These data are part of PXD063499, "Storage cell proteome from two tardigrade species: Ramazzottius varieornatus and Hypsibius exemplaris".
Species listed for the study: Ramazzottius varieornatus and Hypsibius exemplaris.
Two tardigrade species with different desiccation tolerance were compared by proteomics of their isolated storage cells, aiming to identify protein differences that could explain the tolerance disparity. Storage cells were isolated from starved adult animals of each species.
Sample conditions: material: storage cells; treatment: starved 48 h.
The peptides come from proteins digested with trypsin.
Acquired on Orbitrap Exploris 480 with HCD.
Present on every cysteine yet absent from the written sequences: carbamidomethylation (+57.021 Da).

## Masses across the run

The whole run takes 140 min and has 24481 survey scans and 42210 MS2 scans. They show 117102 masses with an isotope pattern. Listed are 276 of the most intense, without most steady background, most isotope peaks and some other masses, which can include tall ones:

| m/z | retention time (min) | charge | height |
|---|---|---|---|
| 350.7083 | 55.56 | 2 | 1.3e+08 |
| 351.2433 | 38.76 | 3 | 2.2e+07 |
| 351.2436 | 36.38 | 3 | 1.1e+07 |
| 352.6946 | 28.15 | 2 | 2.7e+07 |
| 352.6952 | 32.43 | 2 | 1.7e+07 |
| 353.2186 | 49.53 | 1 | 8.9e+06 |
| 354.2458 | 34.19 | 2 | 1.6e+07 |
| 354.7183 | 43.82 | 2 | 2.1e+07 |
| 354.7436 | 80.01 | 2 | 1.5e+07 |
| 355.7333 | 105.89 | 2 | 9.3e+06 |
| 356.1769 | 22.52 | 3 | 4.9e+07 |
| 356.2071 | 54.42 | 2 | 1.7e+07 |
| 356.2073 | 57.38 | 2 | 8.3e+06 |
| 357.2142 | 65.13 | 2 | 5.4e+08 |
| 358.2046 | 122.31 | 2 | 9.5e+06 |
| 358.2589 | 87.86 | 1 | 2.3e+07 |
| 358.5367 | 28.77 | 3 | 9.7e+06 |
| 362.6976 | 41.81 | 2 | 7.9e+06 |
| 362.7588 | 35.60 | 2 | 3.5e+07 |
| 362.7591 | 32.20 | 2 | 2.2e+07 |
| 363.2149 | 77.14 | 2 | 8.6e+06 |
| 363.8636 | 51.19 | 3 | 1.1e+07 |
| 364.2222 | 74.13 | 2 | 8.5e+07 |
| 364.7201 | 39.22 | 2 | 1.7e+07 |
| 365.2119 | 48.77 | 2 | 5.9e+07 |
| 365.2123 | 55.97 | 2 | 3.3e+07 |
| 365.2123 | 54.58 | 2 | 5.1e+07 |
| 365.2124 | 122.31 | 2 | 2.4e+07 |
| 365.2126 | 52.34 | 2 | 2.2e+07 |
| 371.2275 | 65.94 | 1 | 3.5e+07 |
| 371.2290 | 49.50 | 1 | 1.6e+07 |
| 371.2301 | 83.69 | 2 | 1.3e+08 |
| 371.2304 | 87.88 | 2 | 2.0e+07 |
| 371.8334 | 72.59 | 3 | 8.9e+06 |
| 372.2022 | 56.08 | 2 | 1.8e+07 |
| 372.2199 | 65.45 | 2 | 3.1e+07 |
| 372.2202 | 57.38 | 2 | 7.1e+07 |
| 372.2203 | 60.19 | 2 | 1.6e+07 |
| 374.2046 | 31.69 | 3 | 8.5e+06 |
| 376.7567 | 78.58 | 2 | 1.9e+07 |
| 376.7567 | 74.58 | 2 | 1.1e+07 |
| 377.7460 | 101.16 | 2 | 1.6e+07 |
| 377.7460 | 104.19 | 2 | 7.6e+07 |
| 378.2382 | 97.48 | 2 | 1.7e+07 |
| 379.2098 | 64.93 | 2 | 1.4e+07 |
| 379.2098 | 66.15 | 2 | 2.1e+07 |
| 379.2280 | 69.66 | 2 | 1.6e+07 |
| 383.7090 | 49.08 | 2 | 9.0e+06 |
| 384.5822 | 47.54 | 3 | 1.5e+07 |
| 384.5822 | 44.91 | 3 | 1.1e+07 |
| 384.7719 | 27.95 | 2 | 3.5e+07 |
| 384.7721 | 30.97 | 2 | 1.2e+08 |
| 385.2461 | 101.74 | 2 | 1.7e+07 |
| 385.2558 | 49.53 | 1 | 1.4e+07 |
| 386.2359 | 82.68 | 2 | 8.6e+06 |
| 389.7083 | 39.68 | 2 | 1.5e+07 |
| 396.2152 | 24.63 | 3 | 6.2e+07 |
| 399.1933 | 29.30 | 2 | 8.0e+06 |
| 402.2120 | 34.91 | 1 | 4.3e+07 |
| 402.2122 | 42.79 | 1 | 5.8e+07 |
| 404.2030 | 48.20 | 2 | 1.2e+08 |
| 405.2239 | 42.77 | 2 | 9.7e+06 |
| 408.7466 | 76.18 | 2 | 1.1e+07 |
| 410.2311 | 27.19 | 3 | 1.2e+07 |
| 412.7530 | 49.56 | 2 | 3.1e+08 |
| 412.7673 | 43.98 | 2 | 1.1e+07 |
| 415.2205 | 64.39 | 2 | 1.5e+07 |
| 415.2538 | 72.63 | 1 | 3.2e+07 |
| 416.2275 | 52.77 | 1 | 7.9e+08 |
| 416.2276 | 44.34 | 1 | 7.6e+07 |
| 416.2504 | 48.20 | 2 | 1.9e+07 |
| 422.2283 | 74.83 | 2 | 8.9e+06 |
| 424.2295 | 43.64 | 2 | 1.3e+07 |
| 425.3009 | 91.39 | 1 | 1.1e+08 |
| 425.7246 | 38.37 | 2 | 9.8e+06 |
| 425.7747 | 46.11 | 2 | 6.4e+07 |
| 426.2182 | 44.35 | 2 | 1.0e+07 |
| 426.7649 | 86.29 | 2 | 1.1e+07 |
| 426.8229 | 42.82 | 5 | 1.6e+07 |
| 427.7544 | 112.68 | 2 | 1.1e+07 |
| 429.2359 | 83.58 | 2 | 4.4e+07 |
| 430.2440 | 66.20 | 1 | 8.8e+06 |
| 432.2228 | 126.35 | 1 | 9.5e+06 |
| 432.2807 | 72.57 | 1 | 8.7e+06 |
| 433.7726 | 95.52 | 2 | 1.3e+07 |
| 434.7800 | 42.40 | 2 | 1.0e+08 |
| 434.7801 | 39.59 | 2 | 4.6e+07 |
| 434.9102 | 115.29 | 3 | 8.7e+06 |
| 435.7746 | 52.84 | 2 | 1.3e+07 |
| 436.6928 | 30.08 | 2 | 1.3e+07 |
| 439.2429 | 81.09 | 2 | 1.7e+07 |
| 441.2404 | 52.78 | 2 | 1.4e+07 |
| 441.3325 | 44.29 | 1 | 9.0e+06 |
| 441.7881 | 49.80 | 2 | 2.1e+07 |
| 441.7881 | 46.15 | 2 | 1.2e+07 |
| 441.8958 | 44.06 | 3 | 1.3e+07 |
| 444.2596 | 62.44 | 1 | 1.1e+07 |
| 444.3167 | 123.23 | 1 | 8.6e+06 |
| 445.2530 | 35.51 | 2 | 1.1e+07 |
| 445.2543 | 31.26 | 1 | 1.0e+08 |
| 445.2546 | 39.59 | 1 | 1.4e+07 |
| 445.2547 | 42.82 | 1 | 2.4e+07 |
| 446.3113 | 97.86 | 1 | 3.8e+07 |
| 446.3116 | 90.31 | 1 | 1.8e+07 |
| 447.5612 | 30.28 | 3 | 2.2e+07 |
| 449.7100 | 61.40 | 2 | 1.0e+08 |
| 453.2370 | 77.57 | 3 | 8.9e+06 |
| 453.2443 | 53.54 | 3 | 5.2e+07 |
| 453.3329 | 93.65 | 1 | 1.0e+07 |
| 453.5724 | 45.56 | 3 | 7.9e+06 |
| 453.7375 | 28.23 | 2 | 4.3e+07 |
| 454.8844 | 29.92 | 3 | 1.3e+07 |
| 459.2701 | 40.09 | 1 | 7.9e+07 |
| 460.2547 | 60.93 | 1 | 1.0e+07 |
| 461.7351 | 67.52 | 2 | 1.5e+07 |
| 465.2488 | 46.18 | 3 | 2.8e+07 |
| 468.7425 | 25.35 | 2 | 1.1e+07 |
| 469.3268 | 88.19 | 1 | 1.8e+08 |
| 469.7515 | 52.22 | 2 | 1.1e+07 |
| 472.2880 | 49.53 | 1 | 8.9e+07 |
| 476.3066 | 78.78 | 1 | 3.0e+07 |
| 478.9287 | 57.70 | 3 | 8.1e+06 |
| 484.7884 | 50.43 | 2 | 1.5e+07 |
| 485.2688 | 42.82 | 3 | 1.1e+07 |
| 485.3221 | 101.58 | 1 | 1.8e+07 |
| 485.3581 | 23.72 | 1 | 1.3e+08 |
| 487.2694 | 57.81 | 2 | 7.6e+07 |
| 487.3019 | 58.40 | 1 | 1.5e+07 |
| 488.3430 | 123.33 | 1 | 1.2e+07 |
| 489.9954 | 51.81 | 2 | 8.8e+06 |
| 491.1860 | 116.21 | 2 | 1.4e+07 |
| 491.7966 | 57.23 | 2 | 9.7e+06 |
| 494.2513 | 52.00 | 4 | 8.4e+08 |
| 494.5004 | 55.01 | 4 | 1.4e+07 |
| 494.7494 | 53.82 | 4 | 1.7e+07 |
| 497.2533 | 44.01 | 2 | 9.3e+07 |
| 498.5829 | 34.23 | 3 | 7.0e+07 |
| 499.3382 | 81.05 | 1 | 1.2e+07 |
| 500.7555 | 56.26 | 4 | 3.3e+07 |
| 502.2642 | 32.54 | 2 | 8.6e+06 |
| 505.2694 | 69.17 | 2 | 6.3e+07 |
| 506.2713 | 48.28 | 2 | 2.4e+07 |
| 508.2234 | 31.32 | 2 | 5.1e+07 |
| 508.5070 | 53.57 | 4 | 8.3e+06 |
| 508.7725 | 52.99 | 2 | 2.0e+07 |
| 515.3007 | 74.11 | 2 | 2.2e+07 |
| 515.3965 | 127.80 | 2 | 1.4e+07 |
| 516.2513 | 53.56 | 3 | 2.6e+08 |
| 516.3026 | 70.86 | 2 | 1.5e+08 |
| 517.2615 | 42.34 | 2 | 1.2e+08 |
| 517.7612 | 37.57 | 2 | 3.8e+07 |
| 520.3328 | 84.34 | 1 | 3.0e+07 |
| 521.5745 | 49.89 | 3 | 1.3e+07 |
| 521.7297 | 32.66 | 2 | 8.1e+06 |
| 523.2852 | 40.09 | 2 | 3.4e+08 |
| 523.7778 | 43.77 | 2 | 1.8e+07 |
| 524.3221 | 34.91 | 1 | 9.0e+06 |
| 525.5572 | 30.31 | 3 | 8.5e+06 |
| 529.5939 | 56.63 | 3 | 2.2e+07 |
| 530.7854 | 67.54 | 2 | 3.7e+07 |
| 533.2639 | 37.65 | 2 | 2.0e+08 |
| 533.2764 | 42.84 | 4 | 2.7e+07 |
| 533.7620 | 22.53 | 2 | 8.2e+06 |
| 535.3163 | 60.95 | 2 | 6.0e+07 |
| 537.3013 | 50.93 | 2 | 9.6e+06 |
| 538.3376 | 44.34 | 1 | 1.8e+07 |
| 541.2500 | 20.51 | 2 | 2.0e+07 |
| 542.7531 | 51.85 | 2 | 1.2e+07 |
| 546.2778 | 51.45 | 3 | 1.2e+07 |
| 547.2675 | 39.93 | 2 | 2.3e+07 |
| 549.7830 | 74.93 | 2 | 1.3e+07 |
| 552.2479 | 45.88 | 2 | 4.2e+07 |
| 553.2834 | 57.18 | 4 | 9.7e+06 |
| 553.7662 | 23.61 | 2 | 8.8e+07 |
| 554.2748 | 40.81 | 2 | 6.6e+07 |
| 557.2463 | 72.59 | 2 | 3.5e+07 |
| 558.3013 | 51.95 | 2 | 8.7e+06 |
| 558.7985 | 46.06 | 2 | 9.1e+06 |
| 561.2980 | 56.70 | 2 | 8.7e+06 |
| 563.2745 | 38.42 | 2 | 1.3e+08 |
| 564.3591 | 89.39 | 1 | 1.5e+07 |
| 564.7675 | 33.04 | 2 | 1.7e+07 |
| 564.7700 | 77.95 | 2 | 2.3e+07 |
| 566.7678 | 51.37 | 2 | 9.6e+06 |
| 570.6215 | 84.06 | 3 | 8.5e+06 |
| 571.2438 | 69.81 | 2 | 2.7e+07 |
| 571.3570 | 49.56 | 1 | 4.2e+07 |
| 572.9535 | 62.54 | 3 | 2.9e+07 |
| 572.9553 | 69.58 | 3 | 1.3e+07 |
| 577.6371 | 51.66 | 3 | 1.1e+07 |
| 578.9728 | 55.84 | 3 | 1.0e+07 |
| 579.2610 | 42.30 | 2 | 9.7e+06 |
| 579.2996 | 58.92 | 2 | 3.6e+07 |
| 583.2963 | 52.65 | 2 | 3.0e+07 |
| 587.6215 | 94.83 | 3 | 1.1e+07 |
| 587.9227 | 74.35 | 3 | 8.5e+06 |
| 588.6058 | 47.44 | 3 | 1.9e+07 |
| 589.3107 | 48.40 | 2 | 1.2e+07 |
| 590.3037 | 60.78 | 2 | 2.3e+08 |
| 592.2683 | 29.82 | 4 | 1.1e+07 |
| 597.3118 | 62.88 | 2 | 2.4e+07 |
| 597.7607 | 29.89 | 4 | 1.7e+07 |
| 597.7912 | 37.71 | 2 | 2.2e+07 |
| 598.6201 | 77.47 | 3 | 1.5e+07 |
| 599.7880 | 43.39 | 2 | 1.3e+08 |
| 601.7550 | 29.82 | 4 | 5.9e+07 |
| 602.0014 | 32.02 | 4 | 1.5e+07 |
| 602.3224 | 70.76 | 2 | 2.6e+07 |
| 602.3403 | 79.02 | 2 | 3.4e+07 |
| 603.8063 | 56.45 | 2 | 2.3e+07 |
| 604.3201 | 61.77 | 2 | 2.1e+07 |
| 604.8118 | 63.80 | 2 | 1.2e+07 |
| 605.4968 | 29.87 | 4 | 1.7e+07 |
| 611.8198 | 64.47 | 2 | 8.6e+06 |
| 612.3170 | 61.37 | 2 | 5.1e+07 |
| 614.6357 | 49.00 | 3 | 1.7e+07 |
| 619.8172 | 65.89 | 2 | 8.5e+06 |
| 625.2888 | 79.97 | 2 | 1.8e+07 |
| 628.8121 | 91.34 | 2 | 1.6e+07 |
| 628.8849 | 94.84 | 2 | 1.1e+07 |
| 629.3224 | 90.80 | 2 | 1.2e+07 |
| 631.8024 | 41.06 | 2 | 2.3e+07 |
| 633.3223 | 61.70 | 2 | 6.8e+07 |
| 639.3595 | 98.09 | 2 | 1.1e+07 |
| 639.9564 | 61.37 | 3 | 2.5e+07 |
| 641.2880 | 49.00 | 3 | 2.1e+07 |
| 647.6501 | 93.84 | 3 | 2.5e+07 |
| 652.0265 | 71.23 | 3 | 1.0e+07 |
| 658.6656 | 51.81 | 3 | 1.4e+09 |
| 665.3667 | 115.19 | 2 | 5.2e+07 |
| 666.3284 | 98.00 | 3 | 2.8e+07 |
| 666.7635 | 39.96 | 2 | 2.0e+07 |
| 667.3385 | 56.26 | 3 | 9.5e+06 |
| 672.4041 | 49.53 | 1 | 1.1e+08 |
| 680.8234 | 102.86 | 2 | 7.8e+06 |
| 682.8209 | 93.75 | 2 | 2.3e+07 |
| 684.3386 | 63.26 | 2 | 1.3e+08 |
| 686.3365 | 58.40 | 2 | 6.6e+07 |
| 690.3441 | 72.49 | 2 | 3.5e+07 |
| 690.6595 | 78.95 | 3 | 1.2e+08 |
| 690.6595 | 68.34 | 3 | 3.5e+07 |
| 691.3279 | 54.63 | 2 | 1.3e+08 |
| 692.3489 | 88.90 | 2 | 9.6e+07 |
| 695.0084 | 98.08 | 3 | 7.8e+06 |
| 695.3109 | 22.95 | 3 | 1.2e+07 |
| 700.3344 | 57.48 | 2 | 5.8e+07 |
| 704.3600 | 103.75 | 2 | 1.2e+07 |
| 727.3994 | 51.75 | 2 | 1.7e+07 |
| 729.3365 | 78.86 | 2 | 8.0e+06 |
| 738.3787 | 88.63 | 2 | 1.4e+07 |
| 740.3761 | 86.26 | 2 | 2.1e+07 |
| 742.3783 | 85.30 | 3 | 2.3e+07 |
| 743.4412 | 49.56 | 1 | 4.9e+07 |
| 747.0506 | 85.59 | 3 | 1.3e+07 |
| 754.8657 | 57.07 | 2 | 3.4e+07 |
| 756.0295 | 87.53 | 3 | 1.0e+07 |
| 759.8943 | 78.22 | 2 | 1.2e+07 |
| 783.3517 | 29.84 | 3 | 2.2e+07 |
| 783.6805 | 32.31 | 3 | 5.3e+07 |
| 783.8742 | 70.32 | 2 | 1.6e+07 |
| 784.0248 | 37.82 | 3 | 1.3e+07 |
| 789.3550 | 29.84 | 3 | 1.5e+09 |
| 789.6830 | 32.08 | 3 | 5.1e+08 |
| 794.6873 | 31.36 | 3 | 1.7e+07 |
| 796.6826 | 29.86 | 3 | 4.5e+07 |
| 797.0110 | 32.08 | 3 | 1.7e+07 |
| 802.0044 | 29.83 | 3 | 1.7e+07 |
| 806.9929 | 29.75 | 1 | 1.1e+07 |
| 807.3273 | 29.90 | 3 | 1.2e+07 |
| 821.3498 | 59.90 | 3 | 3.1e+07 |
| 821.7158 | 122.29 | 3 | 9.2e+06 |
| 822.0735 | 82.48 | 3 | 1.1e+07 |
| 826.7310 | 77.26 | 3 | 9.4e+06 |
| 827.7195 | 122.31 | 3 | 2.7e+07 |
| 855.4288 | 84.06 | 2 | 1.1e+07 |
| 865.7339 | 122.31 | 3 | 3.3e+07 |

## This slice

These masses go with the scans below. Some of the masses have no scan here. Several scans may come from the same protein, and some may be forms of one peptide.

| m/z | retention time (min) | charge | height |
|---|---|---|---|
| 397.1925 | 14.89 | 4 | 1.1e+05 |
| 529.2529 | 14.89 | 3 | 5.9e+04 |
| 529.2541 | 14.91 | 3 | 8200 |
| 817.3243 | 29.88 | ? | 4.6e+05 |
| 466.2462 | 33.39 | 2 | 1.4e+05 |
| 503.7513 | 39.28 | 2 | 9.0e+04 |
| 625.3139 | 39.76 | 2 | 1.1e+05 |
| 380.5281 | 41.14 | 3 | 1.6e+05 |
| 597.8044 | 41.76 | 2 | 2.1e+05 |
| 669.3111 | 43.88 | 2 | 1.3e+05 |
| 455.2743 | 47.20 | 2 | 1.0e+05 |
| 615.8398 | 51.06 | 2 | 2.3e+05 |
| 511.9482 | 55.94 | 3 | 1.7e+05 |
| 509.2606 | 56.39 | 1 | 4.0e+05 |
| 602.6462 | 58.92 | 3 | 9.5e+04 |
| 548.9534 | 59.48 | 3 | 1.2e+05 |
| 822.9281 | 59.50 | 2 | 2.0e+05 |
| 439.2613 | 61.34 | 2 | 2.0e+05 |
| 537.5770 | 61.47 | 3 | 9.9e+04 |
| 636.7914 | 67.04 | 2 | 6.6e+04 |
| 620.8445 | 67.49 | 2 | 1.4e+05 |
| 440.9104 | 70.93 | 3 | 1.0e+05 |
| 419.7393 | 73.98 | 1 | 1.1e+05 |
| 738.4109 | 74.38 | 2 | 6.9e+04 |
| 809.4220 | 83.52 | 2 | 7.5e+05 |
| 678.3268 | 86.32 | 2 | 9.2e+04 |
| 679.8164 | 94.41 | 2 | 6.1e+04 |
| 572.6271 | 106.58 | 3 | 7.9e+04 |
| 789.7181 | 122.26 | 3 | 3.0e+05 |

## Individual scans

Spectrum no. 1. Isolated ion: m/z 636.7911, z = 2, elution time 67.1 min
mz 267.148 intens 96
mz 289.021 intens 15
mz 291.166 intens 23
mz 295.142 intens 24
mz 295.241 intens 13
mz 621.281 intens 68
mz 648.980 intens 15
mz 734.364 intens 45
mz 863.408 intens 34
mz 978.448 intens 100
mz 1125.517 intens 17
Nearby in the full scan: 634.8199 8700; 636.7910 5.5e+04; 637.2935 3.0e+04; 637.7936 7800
Ranked matches: {"FFDEISQDSGK": 0.99}
Marked peaks: 291.166 (y3 +SGK), 621.281 (y6 +SQD), 734.364 (y7 +I), 863.408 (y8 +E), 978.448 (y9 +D), 1125.517 (y10 +F), 295.142 (b2 +FF), 267.148 (a2)

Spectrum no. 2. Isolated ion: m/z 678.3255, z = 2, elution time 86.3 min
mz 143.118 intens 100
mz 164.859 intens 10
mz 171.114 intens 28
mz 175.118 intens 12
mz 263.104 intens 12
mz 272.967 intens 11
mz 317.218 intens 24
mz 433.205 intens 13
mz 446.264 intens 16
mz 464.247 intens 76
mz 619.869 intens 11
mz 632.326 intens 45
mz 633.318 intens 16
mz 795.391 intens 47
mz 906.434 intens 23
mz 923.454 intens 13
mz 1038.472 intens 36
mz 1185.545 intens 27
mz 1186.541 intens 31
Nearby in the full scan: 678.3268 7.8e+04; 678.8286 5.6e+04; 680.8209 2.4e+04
Ranked matches: {"GIFDQYGEEGLK": 0.99}
Marked peaks: 317.218 (y3 +GLK), 446.264 (y4 +E), 632.326 (y6 +GE), 795.391 (y7 +Y), 923.454 (y8 +Q), 1038.472 (y9 +D), 1185.545 (y10 +F), 171.114 (b2 +GI), 433.205 (b4 +FD), 906.434 (y8-NH3), 143.118 (a2), 263.104 (internal FD), 1186.541 (y10 iso1)

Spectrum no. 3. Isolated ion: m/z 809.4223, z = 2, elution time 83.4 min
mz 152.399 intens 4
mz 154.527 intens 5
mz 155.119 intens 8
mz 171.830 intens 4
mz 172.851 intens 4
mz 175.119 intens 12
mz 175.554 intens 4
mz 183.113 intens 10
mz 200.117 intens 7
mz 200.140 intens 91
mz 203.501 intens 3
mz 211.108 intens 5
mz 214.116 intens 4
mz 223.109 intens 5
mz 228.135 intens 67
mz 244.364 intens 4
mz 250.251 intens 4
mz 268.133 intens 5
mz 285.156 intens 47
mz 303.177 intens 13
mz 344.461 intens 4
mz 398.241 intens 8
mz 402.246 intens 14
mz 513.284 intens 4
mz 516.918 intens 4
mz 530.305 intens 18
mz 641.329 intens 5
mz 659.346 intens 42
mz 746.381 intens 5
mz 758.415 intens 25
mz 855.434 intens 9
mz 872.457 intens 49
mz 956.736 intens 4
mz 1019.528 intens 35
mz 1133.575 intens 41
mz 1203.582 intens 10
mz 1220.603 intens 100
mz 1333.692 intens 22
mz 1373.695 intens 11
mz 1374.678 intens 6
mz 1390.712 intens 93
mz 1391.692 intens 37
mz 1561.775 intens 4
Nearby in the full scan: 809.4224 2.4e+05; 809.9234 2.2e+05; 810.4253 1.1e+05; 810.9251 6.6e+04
Ranked matches: {"NIGLSNFNVEQVQR": 0.99}
Marked peaks: 175.119 (y1 +R), 303.177 (y2 +Q), 402.246 (y3 +V), 530.305 (y4 +Q), 659.346 (y5 +E), 758.415 (y6 +V), 872.457 (y7 +N), 1019.528 (y8 +F), 1133.575 (y9 +N), 1220.603 (y10 +S), 1333.692 (y11 +L), 1390.712 (y12 +G), 228.135 (b2 +NI), 285.156 (b3 +G), 398.241 (b4 +L), 746.381 (b7 +SNF), 855.434 (y7-NH3), 1203.582 (y10-NH3), 211.108 (b2-NH3), 268.133 (b3-NH3), 200.140 (a2)

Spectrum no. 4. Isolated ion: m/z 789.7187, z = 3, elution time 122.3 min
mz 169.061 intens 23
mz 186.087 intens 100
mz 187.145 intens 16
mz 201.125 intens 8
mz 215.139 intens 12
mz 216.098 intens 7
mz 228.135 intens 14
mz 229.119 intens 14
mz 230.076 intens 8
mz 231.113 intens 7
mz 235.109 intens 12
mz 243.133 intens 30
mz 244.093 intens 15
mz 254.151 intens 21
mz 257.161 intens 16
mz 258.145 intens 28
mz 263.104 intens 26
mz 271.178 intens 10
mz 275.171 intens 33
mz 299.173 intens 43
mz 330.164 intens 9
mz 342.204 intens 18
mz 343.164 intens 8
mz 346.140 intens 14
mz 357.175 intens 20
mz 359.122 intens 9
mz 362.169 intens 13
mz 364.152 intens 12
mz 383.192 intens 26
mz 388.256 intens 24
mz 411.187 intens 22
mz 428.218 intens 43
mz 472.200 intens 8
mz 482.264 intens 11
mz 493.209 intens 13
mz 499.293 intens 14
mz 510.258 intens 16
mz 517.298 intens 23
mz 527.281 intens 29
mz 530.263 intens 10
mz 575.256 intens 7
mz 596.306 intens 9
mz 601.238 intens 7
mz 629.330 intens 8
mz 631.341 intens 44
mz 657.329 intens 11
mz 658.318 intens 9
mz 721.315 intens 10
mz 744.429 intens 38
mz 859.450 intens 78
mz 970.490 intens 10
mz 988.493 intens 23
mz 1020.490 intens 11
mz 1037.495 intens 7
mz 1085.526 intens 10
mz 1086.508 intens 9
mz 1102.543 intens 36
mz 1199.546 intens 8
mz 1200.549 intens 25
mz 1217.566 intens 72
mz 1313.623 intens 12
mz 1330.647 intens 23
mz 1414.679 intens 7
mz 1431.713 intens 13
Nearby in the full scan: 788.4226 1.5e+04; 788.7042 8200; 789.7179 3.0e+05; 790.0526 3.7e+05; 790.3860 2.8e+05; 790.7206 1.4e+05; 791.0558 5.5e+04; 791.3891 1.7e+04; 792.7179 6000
Ranked matches: {"ANLEVFDFTLDNEDLNELQK": 0.99}
Marked peaks: 275.171 (y2 +QK), 388.256 (y3 +L), 517.298 (y4 +E), 631.341 (y5 +N), 744.429 (y6 +L), 859.450 (y7 +D), 988.493 (y8 +E), 1102.543 (y9 +N), 1217.566 (y10 +D), 1330.647 (y11 +L), 1431.713 (y12 +T), 186.087 (b2 +AN), 299.173 (b3 +L), 428.218 (b4 +E), 527.281 (b5 +V), 1037.495 (b9), 257.161 (y2-H2O), 258.145 (y2-NH3), 499.293 (y4-H2O), 970.490 (y8-H2O), 1085.526 (y9-NH3), 1199.546 (y10-H2O), 1200.549 (y10-NH3), 1313.623 (y11-NH3), 1414.679 (y12-NH3), 169.061 (b2-NH3), 411.187 (b4-NH3), 510.258 (b5-NH3), 657.329 (b6-NH3), 271.178 (a3), 187.145 (internal TL-CO), 201.125 (internal EV-CO), 215.139 (internal TL), 216.098 (internal NE-CO), 228.135 (internal NL), 229.119 (internal EV), 230.076 (internal DN), 235.109 (internal FD-CO), 243.133 (internal LE), 244.093 (internal NE), 263.104 (internal FD), 330.164 (internal TLD), 342.204 (internal LEV), 343.164 (internal LDN), 346.140 (internal DFT-H2O), 357.175 (internal NLE), 359.122 (internal DNE), 362.169 (internal VFD), 364.152 (internal DFT)

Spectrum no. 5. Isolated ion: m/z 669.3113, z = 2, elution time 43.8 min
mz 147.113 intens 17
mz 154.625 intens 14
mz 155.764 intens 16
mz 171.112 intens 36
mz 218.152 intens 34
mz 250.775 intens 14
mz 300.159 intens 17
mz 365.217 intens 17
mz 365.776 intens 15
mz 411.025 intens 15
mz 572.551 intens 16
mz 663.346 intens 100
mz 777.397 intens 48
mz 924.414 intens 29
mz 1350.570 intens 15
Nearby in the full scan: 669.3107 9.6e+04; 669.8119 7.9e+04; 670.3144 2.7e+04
Ranked matches: {"LGENM(ox)NPNSFAK": 0.99}
Marked peaks: 147.113 (y1 +K), 218.152 (y2 +A), 365.217 (y3 +F), 663.346 (y6 +PNS), 777.397 (y7 +N), 924.414 (y8 +M(ox)), 171.112 (b2 +LG), 300.159 (b3 +E)

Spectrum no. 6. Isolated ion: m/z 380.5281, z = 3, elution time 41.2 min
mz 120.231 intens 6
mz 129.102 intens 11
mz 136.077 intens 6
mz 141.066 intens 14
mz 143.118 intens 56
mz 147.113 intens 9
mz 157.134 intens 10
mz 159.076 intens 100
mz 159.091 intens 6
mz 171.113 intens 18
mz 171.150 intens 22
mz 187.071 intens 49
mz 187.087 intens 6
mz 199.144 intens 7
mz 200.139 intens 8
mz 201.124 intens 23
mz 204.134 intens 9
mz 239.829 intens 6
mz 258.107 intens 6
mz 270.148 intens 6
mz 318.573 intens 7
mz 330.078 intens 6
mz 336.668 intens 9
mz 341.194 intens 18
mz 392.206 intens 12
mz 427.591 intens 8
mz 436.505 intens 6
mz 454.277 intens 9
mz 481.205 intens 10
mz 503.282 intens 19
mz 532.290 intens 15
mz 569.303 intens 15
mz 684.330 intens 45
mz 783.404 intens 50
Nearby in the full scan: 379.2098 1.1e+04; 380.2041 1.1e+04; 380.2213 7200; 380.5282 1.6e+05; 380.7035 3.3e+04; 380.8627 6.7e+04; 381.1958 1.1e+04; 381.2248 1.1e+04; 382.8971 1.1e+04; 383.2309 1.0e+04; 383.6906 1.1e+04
Ranked matches: {"DAAVVDDLHGK": 0.99}
Marked peaks: 147.113 (y1 +K), 204.134 (y2 +G), 341.194 (y3 +H), 454.277 (y4 +L), 569.303 (y5 +D), 684.330 (y6 +D), 783.404 (y7 +V), 392.206 (y7^2), 187.071 (b2 +DA), 258.107 (b3 +A), 129.102 (y1-H2O), 159.076 (a2), 143.118 (internal AV-CO), 171.113 (internal AV), 171.150 (internal VV-CO), 199.144 (internal VV), 481.205 (internal DDLH)

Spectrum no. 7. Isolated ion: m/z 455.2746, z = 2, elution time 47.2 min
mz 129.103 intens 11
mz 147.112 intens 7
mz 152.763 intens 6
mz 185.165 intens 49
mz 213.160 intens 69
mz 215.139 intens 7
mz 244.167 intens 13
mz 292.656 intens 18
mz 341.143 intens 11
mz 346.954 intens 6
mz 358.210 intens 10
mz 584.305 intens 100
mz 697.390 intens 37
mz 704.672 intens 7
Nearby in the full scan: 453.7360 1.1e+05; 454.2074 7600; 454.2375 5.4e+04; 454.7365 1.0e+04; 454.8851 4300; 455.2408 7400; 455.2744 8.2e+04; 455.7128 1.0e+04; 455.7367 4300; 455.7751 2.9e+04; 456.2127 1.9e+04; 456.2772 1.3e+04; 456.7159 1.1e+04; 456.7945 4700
Ranked matches: {"VLIPENPK": 0.99}
Marked peaks: 147.112 (y1 +K), 244.167 (y2 +P), 358.210 (y3 +N), 584.305 (y5 +PE), 292.656 (y5^2), 697.390 (y6 +I), 213.160 (b2 +VL), 129.103 (y1-H2O), 185.165 (a2)

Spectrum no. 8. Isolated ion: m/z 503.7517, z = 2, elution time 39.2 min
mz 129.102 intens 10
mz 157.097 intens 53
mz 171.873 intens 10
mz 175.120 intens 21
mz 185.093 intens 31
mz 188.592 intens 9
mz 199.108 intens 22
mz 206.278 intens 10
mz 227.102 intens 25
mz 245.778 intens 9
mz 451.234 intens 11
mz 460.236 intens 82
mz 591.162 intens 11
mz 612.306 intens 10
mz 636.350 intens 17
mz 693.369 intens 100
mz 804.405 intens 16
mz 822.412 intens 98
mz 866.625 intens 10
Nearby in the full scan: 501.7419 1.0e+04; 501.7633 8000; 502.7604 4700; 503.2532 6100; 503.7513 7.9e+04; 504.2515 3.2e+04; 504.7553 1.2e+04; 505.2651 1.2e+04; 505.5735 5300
Ranked matches: {"SPEGSQFVR": 0.99}
Marked peaks: 175.120 (y1 +R), 636.350 (y5), 693.369 (y6 +G), 822.412 (y7 +E), 460.236 (y8^2 +P), 185.093 (b2 +SP), 804.405 (y7-H2O), 451.234 (y8-H2O^2), 157.097 (a2), 199.108 (internal PE-CO), 227.102 (internal PE)

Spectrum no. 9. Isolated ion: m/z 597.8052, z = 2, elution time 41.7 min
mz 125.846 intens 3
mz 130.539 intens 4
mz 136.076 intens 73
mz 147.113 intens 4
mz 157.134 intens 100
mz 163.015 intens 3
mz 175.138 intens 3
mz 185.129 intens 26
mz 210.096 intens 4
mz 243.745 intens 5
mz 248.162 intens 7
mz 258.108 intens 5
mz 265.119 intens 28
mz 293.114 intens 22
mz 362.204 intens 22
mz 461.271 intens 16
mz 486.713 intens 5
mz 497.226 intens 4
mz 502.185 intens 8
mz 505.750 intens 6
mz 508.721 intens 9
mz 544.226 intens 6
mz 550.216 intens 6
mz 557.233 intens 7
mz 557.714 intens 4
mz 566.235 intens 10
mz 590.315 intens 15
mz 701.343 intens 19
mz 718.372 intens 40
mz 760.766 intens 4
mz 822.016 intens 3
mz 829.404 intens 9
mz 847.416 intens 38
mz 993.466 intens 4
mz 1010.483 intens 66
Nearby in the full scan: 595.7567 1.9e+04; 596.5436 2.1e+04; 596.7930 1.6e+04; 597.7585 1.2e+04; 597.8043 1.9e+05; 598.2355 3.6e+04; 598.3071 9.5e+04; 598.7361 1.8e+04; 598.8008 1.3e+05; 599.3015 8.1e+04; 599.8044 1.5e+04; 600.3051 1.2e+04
Ranked matches: {"AIYEQEVNTK": 0.99}
Marked peaks: 147.113 (y1 +K), 248.162 (y2 +T), 362.204 (y3 +N), 461.271 (y4 +V), 590.315 (y5 +E), 718.372 (y6 +Q), 847.416 (y7 +E), 1010.483 (y8 +Y), 505.750 (y8^2), 185.129 (b2 +AI), 701.343 (y6-NH3), 829.404 (y7-H2O), 993.466 (y8-NH3), 497.226 (y8-NH3^2), 157.134 (a2), 258.108 (internal EQ), 265.119 (internal YE-CO), 293.114 (internal YE), 550.216 (internal YEQE), 136.076 (Imm-Y)

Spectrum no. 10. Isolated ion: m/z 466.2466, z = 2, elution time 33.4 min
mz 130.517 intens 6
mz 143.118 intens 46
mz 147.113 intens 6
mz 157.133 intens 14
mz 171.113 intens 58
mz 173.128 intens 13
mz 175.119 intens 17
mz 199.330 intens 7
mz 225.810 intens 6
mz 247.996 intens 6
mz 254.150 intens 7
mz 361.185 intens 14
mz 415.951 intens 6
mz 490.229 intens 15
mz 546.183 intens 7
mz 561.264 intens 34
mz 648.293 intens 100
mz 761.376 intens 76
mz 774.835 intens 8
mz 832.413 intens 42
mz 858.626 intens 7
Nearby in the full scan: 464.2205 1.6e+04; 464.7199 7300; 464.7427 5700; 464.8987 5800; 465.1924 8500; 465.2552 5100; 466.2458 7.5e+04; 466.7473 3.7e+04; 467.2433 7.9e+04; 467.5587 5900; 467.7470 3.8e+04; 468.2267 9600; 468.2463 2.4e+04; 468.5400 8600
Ranked matches: {"VALSAEGER": 0.99}
Marked peaks: 175.119 (y1 +R), 361.185 (y3 +GE), 490.229 (y4 +E), 561.264 (y5 +A), 648.293 (y6 +S), 761.376 (y7 +L), 832.413 (y8 +A), 171.113 (b2 +VA), 143.118 (a2)

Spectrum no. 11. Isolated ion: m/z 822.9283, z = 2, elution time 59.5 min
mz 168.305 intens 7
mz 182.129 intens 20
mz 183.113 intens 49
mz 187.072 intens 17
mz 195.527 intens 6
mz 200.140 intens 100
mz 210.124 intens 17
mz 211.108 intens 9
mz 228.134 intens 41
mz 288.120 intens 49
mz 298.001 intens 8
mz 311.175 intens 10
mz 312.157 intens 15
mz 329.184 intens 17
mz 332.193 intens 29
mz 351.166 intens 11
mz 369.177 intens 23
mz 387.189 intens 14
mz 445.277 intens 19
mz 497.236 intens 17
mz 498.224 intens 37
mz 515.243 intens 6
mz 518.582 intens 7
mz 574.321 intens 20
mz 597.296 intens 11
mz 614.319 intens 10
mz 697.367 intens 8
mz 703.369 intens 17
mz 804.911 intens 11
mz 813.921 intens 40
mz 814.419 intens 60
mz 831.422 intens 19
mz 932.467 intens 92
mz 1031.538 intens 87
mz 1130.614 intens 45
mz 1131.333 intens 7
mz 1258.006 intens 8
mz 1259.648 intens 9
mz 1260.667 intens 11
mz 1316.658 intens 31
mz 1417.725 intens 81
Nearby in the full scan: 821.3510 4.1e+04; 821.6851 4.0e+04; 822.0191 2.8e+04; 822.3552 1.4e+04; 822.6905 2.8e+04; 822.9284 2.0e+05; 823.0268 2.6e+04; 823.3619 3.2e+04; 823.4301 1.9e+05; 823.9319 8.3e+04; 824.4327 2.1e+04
Ranked matches: {"QVTGEVVTQEELGGAK": 0.99}
Marked peaks: 332.193 (y4), 445.277 (y5 +L), 574.321 (y6 +E), 703.369 (y7 +E), 831.422 (y8 +Q), 932.467 (y9 +T), 1031.538 (y10 +V), 1130.614 (y11 +V), 1259.648 (y12 +E), 1316.658 (y13 +G), 1417.725 (y14 +T), 228.134 (b2 +QV), 329.184 (b3 +T), 515.243 (b5 +GE), 614.319 (b6 +V), 814.419 (b8 +VT), 210.124 (b2-H2O), 211.108 (b2-NH3), 311.175 (b3-H2O), 312.157 (b3-NH3), 369.177 (b4-NH3), 497.236 (b5-H2O), 498.224 (b5-NH3), 597.296 (b6-NH3), 200.140 (a2), 813.921 (precursor-H2O^2), 187.072 (internal GE), 288.120 (internal TGE), 387.189 (internal VTGE)

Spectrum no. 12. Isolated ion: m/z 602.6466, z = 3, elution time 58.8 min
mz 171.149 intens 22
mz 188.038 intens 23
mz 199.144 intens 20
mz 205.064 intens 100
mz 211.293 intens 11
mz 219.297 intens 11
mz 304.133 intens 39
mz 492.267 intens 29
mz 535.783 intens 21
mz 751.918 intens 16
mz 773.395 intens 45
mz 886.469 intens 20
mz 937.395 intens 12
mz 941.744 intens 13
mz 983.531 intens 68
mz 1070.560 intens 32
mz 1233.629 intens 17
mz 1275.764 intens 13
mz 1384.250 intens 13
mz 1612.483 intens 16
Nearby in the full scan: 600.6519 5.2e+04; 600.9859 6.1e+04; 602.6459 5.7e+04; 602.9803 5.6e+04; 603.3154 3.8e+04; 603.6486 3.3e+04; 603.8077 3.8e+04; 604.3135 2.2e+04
Ranked matches: {"GM(ox)VVVAYSPLGSNDRPK": 0.90}
Marked peaks: 773.395 (y7), 886.469 (y8 +L), 983.531 (y9 +P), 492.267 (y9^2), 1070.560 (y10 +S), 535.783 (y10^2), 1233.629 (y11 +Y), 205.064 (b2 +GM(ox)), 304.133 (b3 +V), 171.149 (internal VV-CO), 199.144 (internal VV)

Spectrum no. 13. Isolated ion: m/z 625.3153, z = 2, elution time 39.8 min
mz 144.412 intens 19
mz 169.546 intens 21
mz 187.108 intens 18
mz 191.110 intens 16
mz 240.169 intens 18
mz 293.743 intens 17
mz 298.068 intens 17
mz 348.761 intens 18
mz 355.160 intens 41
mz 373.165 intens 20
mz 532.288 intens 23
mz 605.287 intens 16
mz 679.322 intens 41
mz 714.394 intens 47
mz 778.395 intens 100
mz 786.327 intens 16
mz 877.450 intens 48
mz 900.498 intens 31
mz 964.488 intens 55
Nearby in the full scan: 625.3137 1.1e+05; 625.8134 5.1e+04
Ranked matches: {"ADVSVVM(ox)GQATR": 0.90}
Marked peaks: 532.288 (y5), 679.322 (y6 +M(ox)), 778.395 (y7 +V), 877.450 (y8 +V), 964.488 (y9 +S), 373.165 (b4), 714.394 (y7-CH4SO), 900.498 (y9-CH4SO), 355.160 (b4-H2O), 187.108 (internal VS)

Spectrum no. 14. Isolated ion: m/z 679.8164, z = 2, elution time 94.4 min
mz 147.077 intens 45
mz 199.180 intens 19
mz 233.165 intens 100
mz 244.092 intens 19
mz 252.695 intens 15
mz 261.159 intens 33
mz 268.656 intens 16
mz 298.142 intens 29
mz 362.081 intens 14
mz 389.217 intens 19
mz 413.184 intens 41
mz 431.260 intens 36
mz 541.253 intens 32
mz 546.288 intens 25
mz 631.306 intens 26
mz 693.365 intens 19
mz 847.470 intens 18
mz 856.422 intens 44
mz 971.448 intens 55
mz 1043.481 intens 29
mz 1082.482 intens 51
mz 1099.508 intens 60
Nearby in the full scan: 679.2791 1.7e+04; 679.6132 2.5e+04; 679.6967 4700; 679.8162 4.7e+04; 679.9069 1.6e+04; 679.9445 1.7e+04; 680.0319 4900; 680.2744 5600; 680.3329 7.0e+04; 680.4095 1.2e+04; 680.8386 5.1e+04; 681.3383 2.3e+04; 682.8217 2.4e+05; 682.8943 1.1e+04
Ranked matches: unidentified

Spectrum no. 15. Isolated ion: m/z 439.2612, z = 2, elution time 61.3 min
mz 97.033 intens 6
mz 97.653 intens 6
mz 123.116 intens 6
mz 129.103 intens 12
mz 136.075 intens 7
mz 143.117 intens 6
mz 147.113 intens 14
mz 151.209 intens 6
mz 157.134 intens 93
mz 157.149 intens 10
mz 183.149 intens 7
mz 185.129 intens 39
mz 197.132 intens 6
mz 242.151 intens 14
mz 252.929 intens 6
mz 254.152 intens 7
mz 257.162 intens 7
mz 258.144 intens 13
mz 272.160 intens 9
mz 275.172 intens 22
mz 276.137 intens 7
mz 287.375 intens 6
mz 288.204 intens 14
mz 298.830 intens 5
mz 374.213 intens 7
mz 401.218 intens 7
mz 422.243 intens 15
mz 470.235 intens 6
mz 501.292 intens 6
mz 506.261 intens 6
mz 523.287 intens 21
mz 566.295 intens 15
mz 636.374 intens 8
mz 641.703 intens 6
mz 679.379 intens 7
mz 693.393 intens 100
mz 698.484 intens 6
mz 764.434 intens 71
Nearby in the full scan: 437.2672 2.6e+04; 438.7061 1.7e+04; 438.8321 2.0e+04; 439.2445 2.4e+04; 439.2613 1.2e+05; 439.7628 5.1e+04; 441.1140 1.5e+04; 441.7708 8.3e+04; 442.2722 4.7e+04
Ranked matches: {"LAGLTFQK": 0.99}
Marked peaks: 147.113 (y1 +K), 275.172 (y2 +Q), 422.243 (y3 +F), 523.287 (y4 +T), 636.374 (y5 +L), 693.393 (y6 +G), 764.434 (y7 +A), 185.129 (b2 +LA), 242.151 (b3 +G), 129.103 (y1-H2O), 257.162 (y2-H2O), 258.144 (y2-NH3), 506.261 (y4-NH3), 157.134 (a2), 254.152 (internal GLT-H2O), 272.160 (internal GLT), 276.137 (internal FQ)

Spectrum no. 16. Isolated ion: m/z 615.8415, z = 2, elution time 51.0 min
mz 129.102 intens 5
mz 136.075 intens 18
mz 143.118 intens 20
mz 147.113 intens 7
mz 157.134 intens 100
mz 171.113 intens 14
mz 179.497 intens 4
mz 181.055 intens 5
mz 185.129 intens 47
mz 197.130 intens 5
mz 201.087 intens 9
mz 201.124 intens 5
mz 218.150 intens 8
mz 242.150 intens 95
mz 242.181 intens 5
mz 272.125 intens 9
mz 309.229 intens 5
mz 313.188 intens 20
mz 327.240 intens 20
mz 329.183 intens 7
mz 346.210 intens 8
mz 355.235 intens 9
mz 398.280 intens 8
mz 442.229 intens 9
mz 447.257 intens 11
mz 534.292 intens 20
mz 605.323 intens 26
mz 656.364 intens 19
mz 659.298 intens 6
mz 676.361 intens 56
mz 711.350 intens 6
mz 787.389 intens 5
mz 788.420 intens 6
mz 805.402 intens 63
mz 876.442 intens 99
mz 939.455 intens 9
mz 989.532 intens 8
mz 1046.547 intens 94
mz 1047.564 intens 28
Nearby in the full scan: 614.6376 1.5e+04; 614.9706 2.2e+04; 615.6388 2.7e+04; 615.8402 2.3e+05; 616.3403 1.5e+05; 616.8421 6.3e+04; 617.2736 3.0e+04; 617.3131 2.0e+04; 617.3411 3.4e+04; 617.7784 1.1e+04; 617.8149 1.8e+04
Ranked matches: {"AIGLAEAASTQAK": 0.99}
Marked peaks: 147.113 (y1 +K), 218.150 (y2 +A), 346.210 (y3 +Q), 447.257 (y4 +T), 534.292 (y5 +S), 605.323 (y6 +A), 676.361 (y7 +A), 805.402 (y8 +E), 876.442 (y9 +A), 989.532 (y10 +L), 1046.547 (y11 +G), 185.129 (b2 +AI), 242.150 (b3 +G), 355.235 (b4 +L), 129.102 (y1-H2O), 201.124 (y2-NH3), 329.183 (y3-NH3), 787.389 (y8-H2O), 157.134 (a2), 327.240 (a4), 143.118 (internal IG-CO), 171.113 (internal IG), 201.087 (internal AE), 272.125 (internal AEA)

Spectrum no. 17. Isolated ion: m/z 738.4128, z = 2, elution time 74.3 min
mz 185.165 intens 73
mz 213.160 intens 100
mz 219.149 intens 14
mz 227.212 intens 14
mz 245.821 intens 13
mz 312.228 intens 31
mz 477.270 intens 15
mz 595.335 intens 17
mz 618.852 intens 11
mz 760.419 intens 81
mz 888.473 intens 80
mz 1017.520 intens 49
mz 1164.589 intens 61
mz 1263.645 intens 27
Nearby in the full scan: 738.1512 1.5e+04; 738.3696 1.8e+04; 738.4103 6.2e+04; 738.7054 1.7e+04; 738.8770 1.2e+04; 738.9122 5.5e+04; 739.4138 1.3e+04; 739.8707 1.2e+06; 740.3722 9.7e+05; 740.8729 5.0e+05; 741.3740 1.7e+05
Ranked matches: {"VIVFEGAPSVSATAK": 0.90}
Marked peaks: 477.270 (y5), 760.419 (y8 +PSV), 888.473 (y10 +GA), 1017.520 (y11 +E), 1164.589 (y12 +F), 1263.645 (y13 +V), 213.160 (b2 +VI), 312.228 (b3 +V), 185.165 (a2)

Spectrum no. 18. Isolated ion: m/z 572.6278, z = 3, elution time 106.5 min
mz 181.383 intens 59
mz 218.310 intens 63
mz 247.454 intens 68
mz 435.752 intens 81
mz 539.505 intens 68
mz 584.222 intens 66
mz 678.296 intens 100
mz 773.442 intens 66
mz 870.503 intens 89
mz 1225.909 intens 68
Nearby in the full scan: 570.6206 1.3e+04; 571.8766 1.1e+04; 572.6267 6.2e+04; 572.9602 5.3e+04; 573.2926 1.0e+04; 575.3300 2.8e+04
Ranked matches: {"GPGFGDFPAPLEDAVVK": 0.60}
Marked peaks: 773.442 (y7), 870.503 (y8 +P), 435.752 (y8^2), 678.296 (b7)

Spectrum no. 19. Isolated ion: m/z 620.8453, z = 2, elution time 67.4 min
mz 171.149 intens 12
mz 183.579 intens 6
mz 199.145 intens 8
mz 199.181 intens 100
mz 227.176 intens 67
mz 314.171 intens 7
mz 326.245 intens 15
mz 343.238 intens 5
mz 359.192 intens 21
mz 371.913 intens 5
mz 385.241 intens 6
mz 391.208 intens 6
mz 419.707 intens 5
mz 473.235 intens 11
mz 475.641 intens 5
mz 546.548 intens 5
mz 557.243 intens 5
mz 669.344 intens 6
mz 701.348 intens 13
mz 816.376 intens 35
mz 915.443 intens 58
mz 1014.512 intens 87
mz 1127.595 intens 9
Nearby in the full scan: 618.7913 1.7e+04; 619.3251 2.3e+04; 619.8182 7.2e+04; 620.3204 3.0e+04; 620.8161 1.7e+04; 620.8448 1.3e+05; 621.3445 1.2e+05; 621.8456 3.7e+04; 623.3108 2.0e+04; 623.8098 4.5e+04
Ranked matches: {"IIVVDVENPDK": 0.99}
Marked peaks: 359.192 (y3 +PDK), 473.235 (y4 +N), 701.348 (y6 +VE), 816.376 (y7 +D), 915.443 (y8 +V), 1014.512 (y9 +V), 1127.595 (y10 +I), 227.176 (b2 +II), 326.245 (b3 +V), 199.181 (a2), 171.149 (internal VV-CO), 199.145 (internal VV), 314.171 (internal VVD)

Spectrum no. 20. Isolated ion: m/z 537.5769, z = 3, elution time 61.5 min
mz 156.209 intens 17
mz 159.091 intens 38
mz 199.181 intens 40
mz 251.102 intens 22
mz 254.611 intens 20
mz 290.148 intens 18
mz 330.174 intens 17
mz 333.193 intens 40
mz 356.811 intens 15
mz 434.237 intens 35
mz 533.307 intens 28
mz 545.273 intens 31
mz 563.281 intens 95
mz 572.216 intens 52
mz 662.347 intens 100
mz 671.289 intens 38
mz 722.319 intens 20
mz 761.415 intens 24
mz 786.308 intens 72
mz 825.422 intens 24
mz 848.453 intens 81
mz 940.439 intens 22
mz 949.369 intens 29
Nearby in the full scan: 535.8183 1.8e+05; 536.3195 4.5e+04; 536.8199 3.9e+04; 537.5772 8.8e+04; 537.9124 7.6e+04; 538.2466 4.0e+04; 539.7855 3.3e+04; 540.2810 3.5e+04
Ranked matches: {"M(ox)AHTDVDYVETWK": 0.99}
Marked peaks: 333.193 (y2 +WK), 434.237 (y3 +T), 563.281 (y4 +E), 662.347 (y5 +V), 825.422 (y6 +Y), 940.439 (y7 +D), 572.216 (b5), 671.289 (b6 +V), 786.308 (b7 +D), 949.369 (b8 +Y), 545.273 (y4-H2O), 159.091 (Imm-W)

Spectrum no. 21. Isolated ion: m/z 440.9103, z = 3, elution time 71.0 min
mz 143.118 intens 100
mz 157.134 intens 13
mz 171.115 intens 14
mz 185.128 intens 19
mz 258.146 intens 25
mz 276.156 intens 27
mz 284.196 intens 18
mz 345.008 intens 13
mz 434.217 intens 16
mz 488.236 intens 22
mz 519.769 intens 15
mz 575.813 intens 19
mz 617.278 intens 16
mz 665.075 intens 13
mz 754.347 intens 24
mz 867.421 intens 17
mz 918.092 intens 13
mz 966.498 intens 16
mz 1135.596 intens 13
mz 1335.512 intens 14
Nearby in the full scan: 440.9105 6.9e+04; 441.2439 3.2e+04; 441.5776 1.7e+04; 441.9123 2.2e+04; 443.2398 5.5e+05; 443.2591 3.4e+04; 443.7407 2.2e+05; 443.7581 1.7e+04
Ranked matches: {"GLLAVLHEPDEK": 0.99}
Marked peaks: 276.156 (y2 +EK), 488.236 (y4 +PD), 617.278 (y5 +E), 754.347 (y6 +H), 867.421 (y7 +L), 434.217 (y7^2), 966.498 (y8 +V), 575.813 (y10^2 +LA), 171.115 (b2 +GL), 284.196 (b3 +L), 258.146 (y2-H2O), 143.118 (a2), 157.134 (internal LA-CO), 185.128 (internal LA)

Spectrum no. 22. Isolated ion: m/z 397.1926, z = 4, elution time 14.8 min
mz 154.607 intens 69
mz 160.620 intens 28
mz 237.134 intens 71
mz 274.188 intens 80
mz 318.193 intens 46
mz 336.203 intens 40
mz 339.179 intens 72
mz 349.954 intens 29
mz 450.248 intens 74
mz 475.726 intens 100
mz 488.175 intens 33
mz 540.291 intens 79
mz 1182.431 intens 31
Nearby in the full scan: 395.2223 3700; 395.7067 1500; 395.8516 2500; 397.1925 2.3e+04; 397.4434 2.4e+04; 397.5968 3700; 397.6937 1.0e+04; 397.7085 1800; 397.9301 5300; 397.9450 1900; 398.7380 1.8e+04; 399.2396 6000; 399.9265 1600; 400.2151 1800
Ranked matches: {"HVVNADGSEHHEVR": 0.99}
Marked peaks: 274.188 (y2 +VR), 540.291 (y4 +HE), 339.179 (y5^2 +H), 475.726 (y8^2 +GSE), 237.134 (b2 +HV), 336.203 (b3 +V), 450.248 (b4 +N), 318.193 (b3-H2O)

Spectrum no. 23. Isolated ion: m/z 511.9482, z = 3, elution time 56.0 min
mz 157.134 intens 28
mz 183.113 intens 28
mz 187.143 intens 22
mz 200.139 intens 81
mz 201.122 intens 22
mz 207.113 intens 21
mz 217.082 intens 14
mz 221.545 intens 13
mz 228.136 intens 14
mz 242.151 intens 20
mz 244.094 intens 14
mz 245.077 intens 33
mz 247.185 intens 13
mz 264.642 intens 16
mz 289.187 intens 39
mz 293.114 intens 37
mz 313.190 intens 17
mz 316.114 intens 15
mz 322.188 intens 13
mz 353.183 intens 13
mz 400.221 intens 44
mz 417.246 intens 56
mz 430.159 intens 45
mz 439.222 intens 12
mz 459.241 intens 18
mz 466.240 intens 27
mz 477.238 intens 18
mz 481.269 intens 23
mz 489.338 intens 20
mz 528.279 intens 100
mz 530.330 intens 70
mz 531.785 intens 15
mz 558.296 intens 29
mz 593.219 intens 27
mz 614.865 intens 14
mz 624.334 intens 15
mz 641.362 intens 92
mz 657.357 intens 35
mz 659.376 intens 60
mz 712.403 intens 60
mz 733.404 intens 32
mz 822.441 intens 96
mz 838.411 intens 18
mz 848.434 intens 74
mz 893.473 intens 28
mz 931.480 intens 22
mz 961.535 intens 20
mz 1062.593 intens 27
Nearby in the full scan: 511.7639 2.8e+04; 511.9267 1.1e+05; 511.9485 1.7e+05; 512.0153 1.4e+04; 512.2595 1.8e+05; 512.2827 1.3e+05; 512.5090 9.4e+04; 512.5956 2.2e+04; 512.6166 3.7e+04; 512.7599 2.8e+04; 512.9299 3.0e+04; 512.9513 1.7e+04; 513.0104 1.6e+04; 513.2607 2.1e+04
Ranked matches: {"KAEAQLAYELQAAK": 0.99}
Marked peaks: 289.187 (y3 +AAK), 417.246 (y4 +Q), 530.330 (y5 +L), 659.376 (y6 +E), 822.441 (y7 +Y), 893.473 (y8 +A), 200.139 (b2 +KA), 400.221 (b4 +EA), 528.279 (b5 +Q), 264.642 (b5^2), 641.362 (b6 +L), 712.403 (b7 +A), 201.122 (y2-NH3), 183.113 (b2-NH3), 624.334 (b6-NH3), 242.151 (internal QL), 293.114 (internal YE), 313.190 (internal AQL), 477.238 (internal LAYE)

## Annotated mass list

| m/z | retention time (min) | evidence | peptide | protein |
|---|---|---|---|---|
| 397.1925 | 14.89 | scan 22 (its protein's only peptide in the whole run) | HVVNADGSEHHEVR | Uncharacterized protein (A0A1W0XAT7) (rests on one peptide) |
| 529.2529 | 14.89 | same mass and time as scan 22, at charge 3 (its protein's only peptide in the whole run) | HVVNADGSEHHEVR | Uncharacterized protein (A0A1W0XAT7) (rests on one peptide) |
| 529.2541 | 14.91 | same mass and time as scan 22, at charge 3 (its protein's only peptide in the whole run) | HVVNADGSEHHEVR | Uncharacterized protein (A0A1W0XAT7) (rests on one peptide) |
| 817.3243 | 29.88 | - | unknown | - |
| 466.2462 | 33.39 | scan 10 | VALSAEGER | Flotillin-2 (A0A9X6NFH3) |
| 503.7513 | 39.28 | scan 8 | SPEGSQFVR | Eukaryotic peptide chain release factor subunit 1 (A0A1D1URM9) |
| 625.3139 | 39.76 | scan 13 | ADVSVVM(ox)GQATR | SUEL-type lectin domain-containing protein (A0A1W0XFQ9) |
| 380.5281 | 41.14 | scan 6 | DAAVVDDLHGK | Prolyl endopeptidase (A0A1W0X2Z2) |
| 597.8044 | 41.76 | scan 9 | AIYEQEVNTK | Flotillin-2 (A0A9X6NFH3) |
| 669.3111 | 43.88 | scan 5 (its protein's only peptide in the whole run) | LGENM(ox)NPNSFAK | H/ACA ribonucleoprotein complex subunit (A0A9X6NKE9) (rests on one peptide) |
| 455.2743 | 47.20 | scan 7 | VLIPENPK | Prolyl endopeptidase (A0A1W0X2Z2) |
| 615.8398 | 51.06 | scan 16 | AIGLAEAASTQAK | Flotillin-2 (A0A9X6NFH3) |
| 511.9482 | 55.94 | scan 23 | KAEAQLAYELQAAK | Flotillin-2 (A0A9X6NFH3) |
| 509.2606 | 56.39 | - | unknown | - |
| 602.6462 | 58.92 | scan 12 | GM(ox)VVVAYSPLGSNDRPK | Aldose reductase (A0A1W0WMP1) |
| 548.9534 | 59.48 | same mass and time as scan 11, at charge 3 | QVTGEVVTQEELGGAK | Propionyl-CoA carboxylase beta chain, mitochondrial (A0A1W0X5A5) |
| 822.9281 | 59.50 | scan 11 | QVTGEVVTQEELGGAK | Propionyl-CoA carboxylase beta chain, mitochondrial (A0A1W0X5A5) |
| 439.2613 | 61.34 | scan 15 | LAGLTFQK | NTF2-related export protein (A0A9X6RNE0) |
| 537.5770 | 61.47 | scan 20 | M(ox)AHTDVDYVETWK | Aldose reductase (A0A1W0WMP1) |
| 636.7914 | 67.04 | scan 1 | FFDEISQDSGK | Eukaryotic peptide chain release factor subunit 1 (A0A1D1URM9) |
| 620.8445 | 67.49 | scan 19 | IIVVDVENPDK | Prolyl endopeptidase (A0A1W0X2Z2) |
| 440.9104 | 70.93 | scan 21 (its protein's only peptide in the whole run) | GLLAVLHEPDEK | glutathione transferase (A0A9X6NC35) (rests on one peptide) |
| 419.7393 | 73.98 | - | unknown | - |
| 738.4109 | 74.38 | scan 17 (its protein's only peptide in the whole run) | VIVFEGAPSVSATAK | ATP-binding cassette sub-family E member 1 (A0A1W0WM46) (rests on one peptide) |
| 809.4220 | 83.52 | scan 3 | NIGLSNFNVEQVQR | Aldose reductase (A0A1W0WMP1) |
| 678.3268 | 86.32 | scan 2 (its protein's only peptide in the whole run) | GIFDQYGEEGLK | DnaJ-like protein subfamily B member 4 (A0A1W0WDS6) (rests on one peptide) |
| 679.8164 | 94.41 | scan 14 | unknown | - |
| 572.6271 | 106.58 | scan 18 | GPGFGDFPAPLEDAVVK (uncertain) | Aldose reductase (A0A1W0WMP1), if the peptide is right |
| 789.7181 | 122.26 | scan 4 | ANLEVFDFTLDNEDLNELQK | Aldose reductase (A0A1W0WMP1) |

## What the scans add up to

- Scans 1 and 8: 2 peptides of Eukaryotic peptide chain release factor subunit 1 (RvY_04236-1, A0A1D1URM9, Ramazzottius varieornatus). These scans cover residues 292-302 and 398-406 of its 443 residues.
- Scans 3, 4, 12 and 20: 4 peptides of Aldose reductase (BV898_09325, A0A1W0WMP1). These scans cover residues 134-146, 159-172, 205-221 and 275-294 of its 325 residues. Scan 18 may belong here too.
- Scans 6, 7 and 19: 3 peptides of Prolyl endopeptidase (BV898_04327, A0A1W0X2Z2). These scans cover residues 9-19, 312-322 and 327-334 of its 710 residues.
- Scans 9, 10, 16 and 23: 4 peptides of Flotillin-2 (BV898_17650, A0A9X6NFH3). These scans cover residues 226-249, 299-307 and 323-335 of its 429 residues.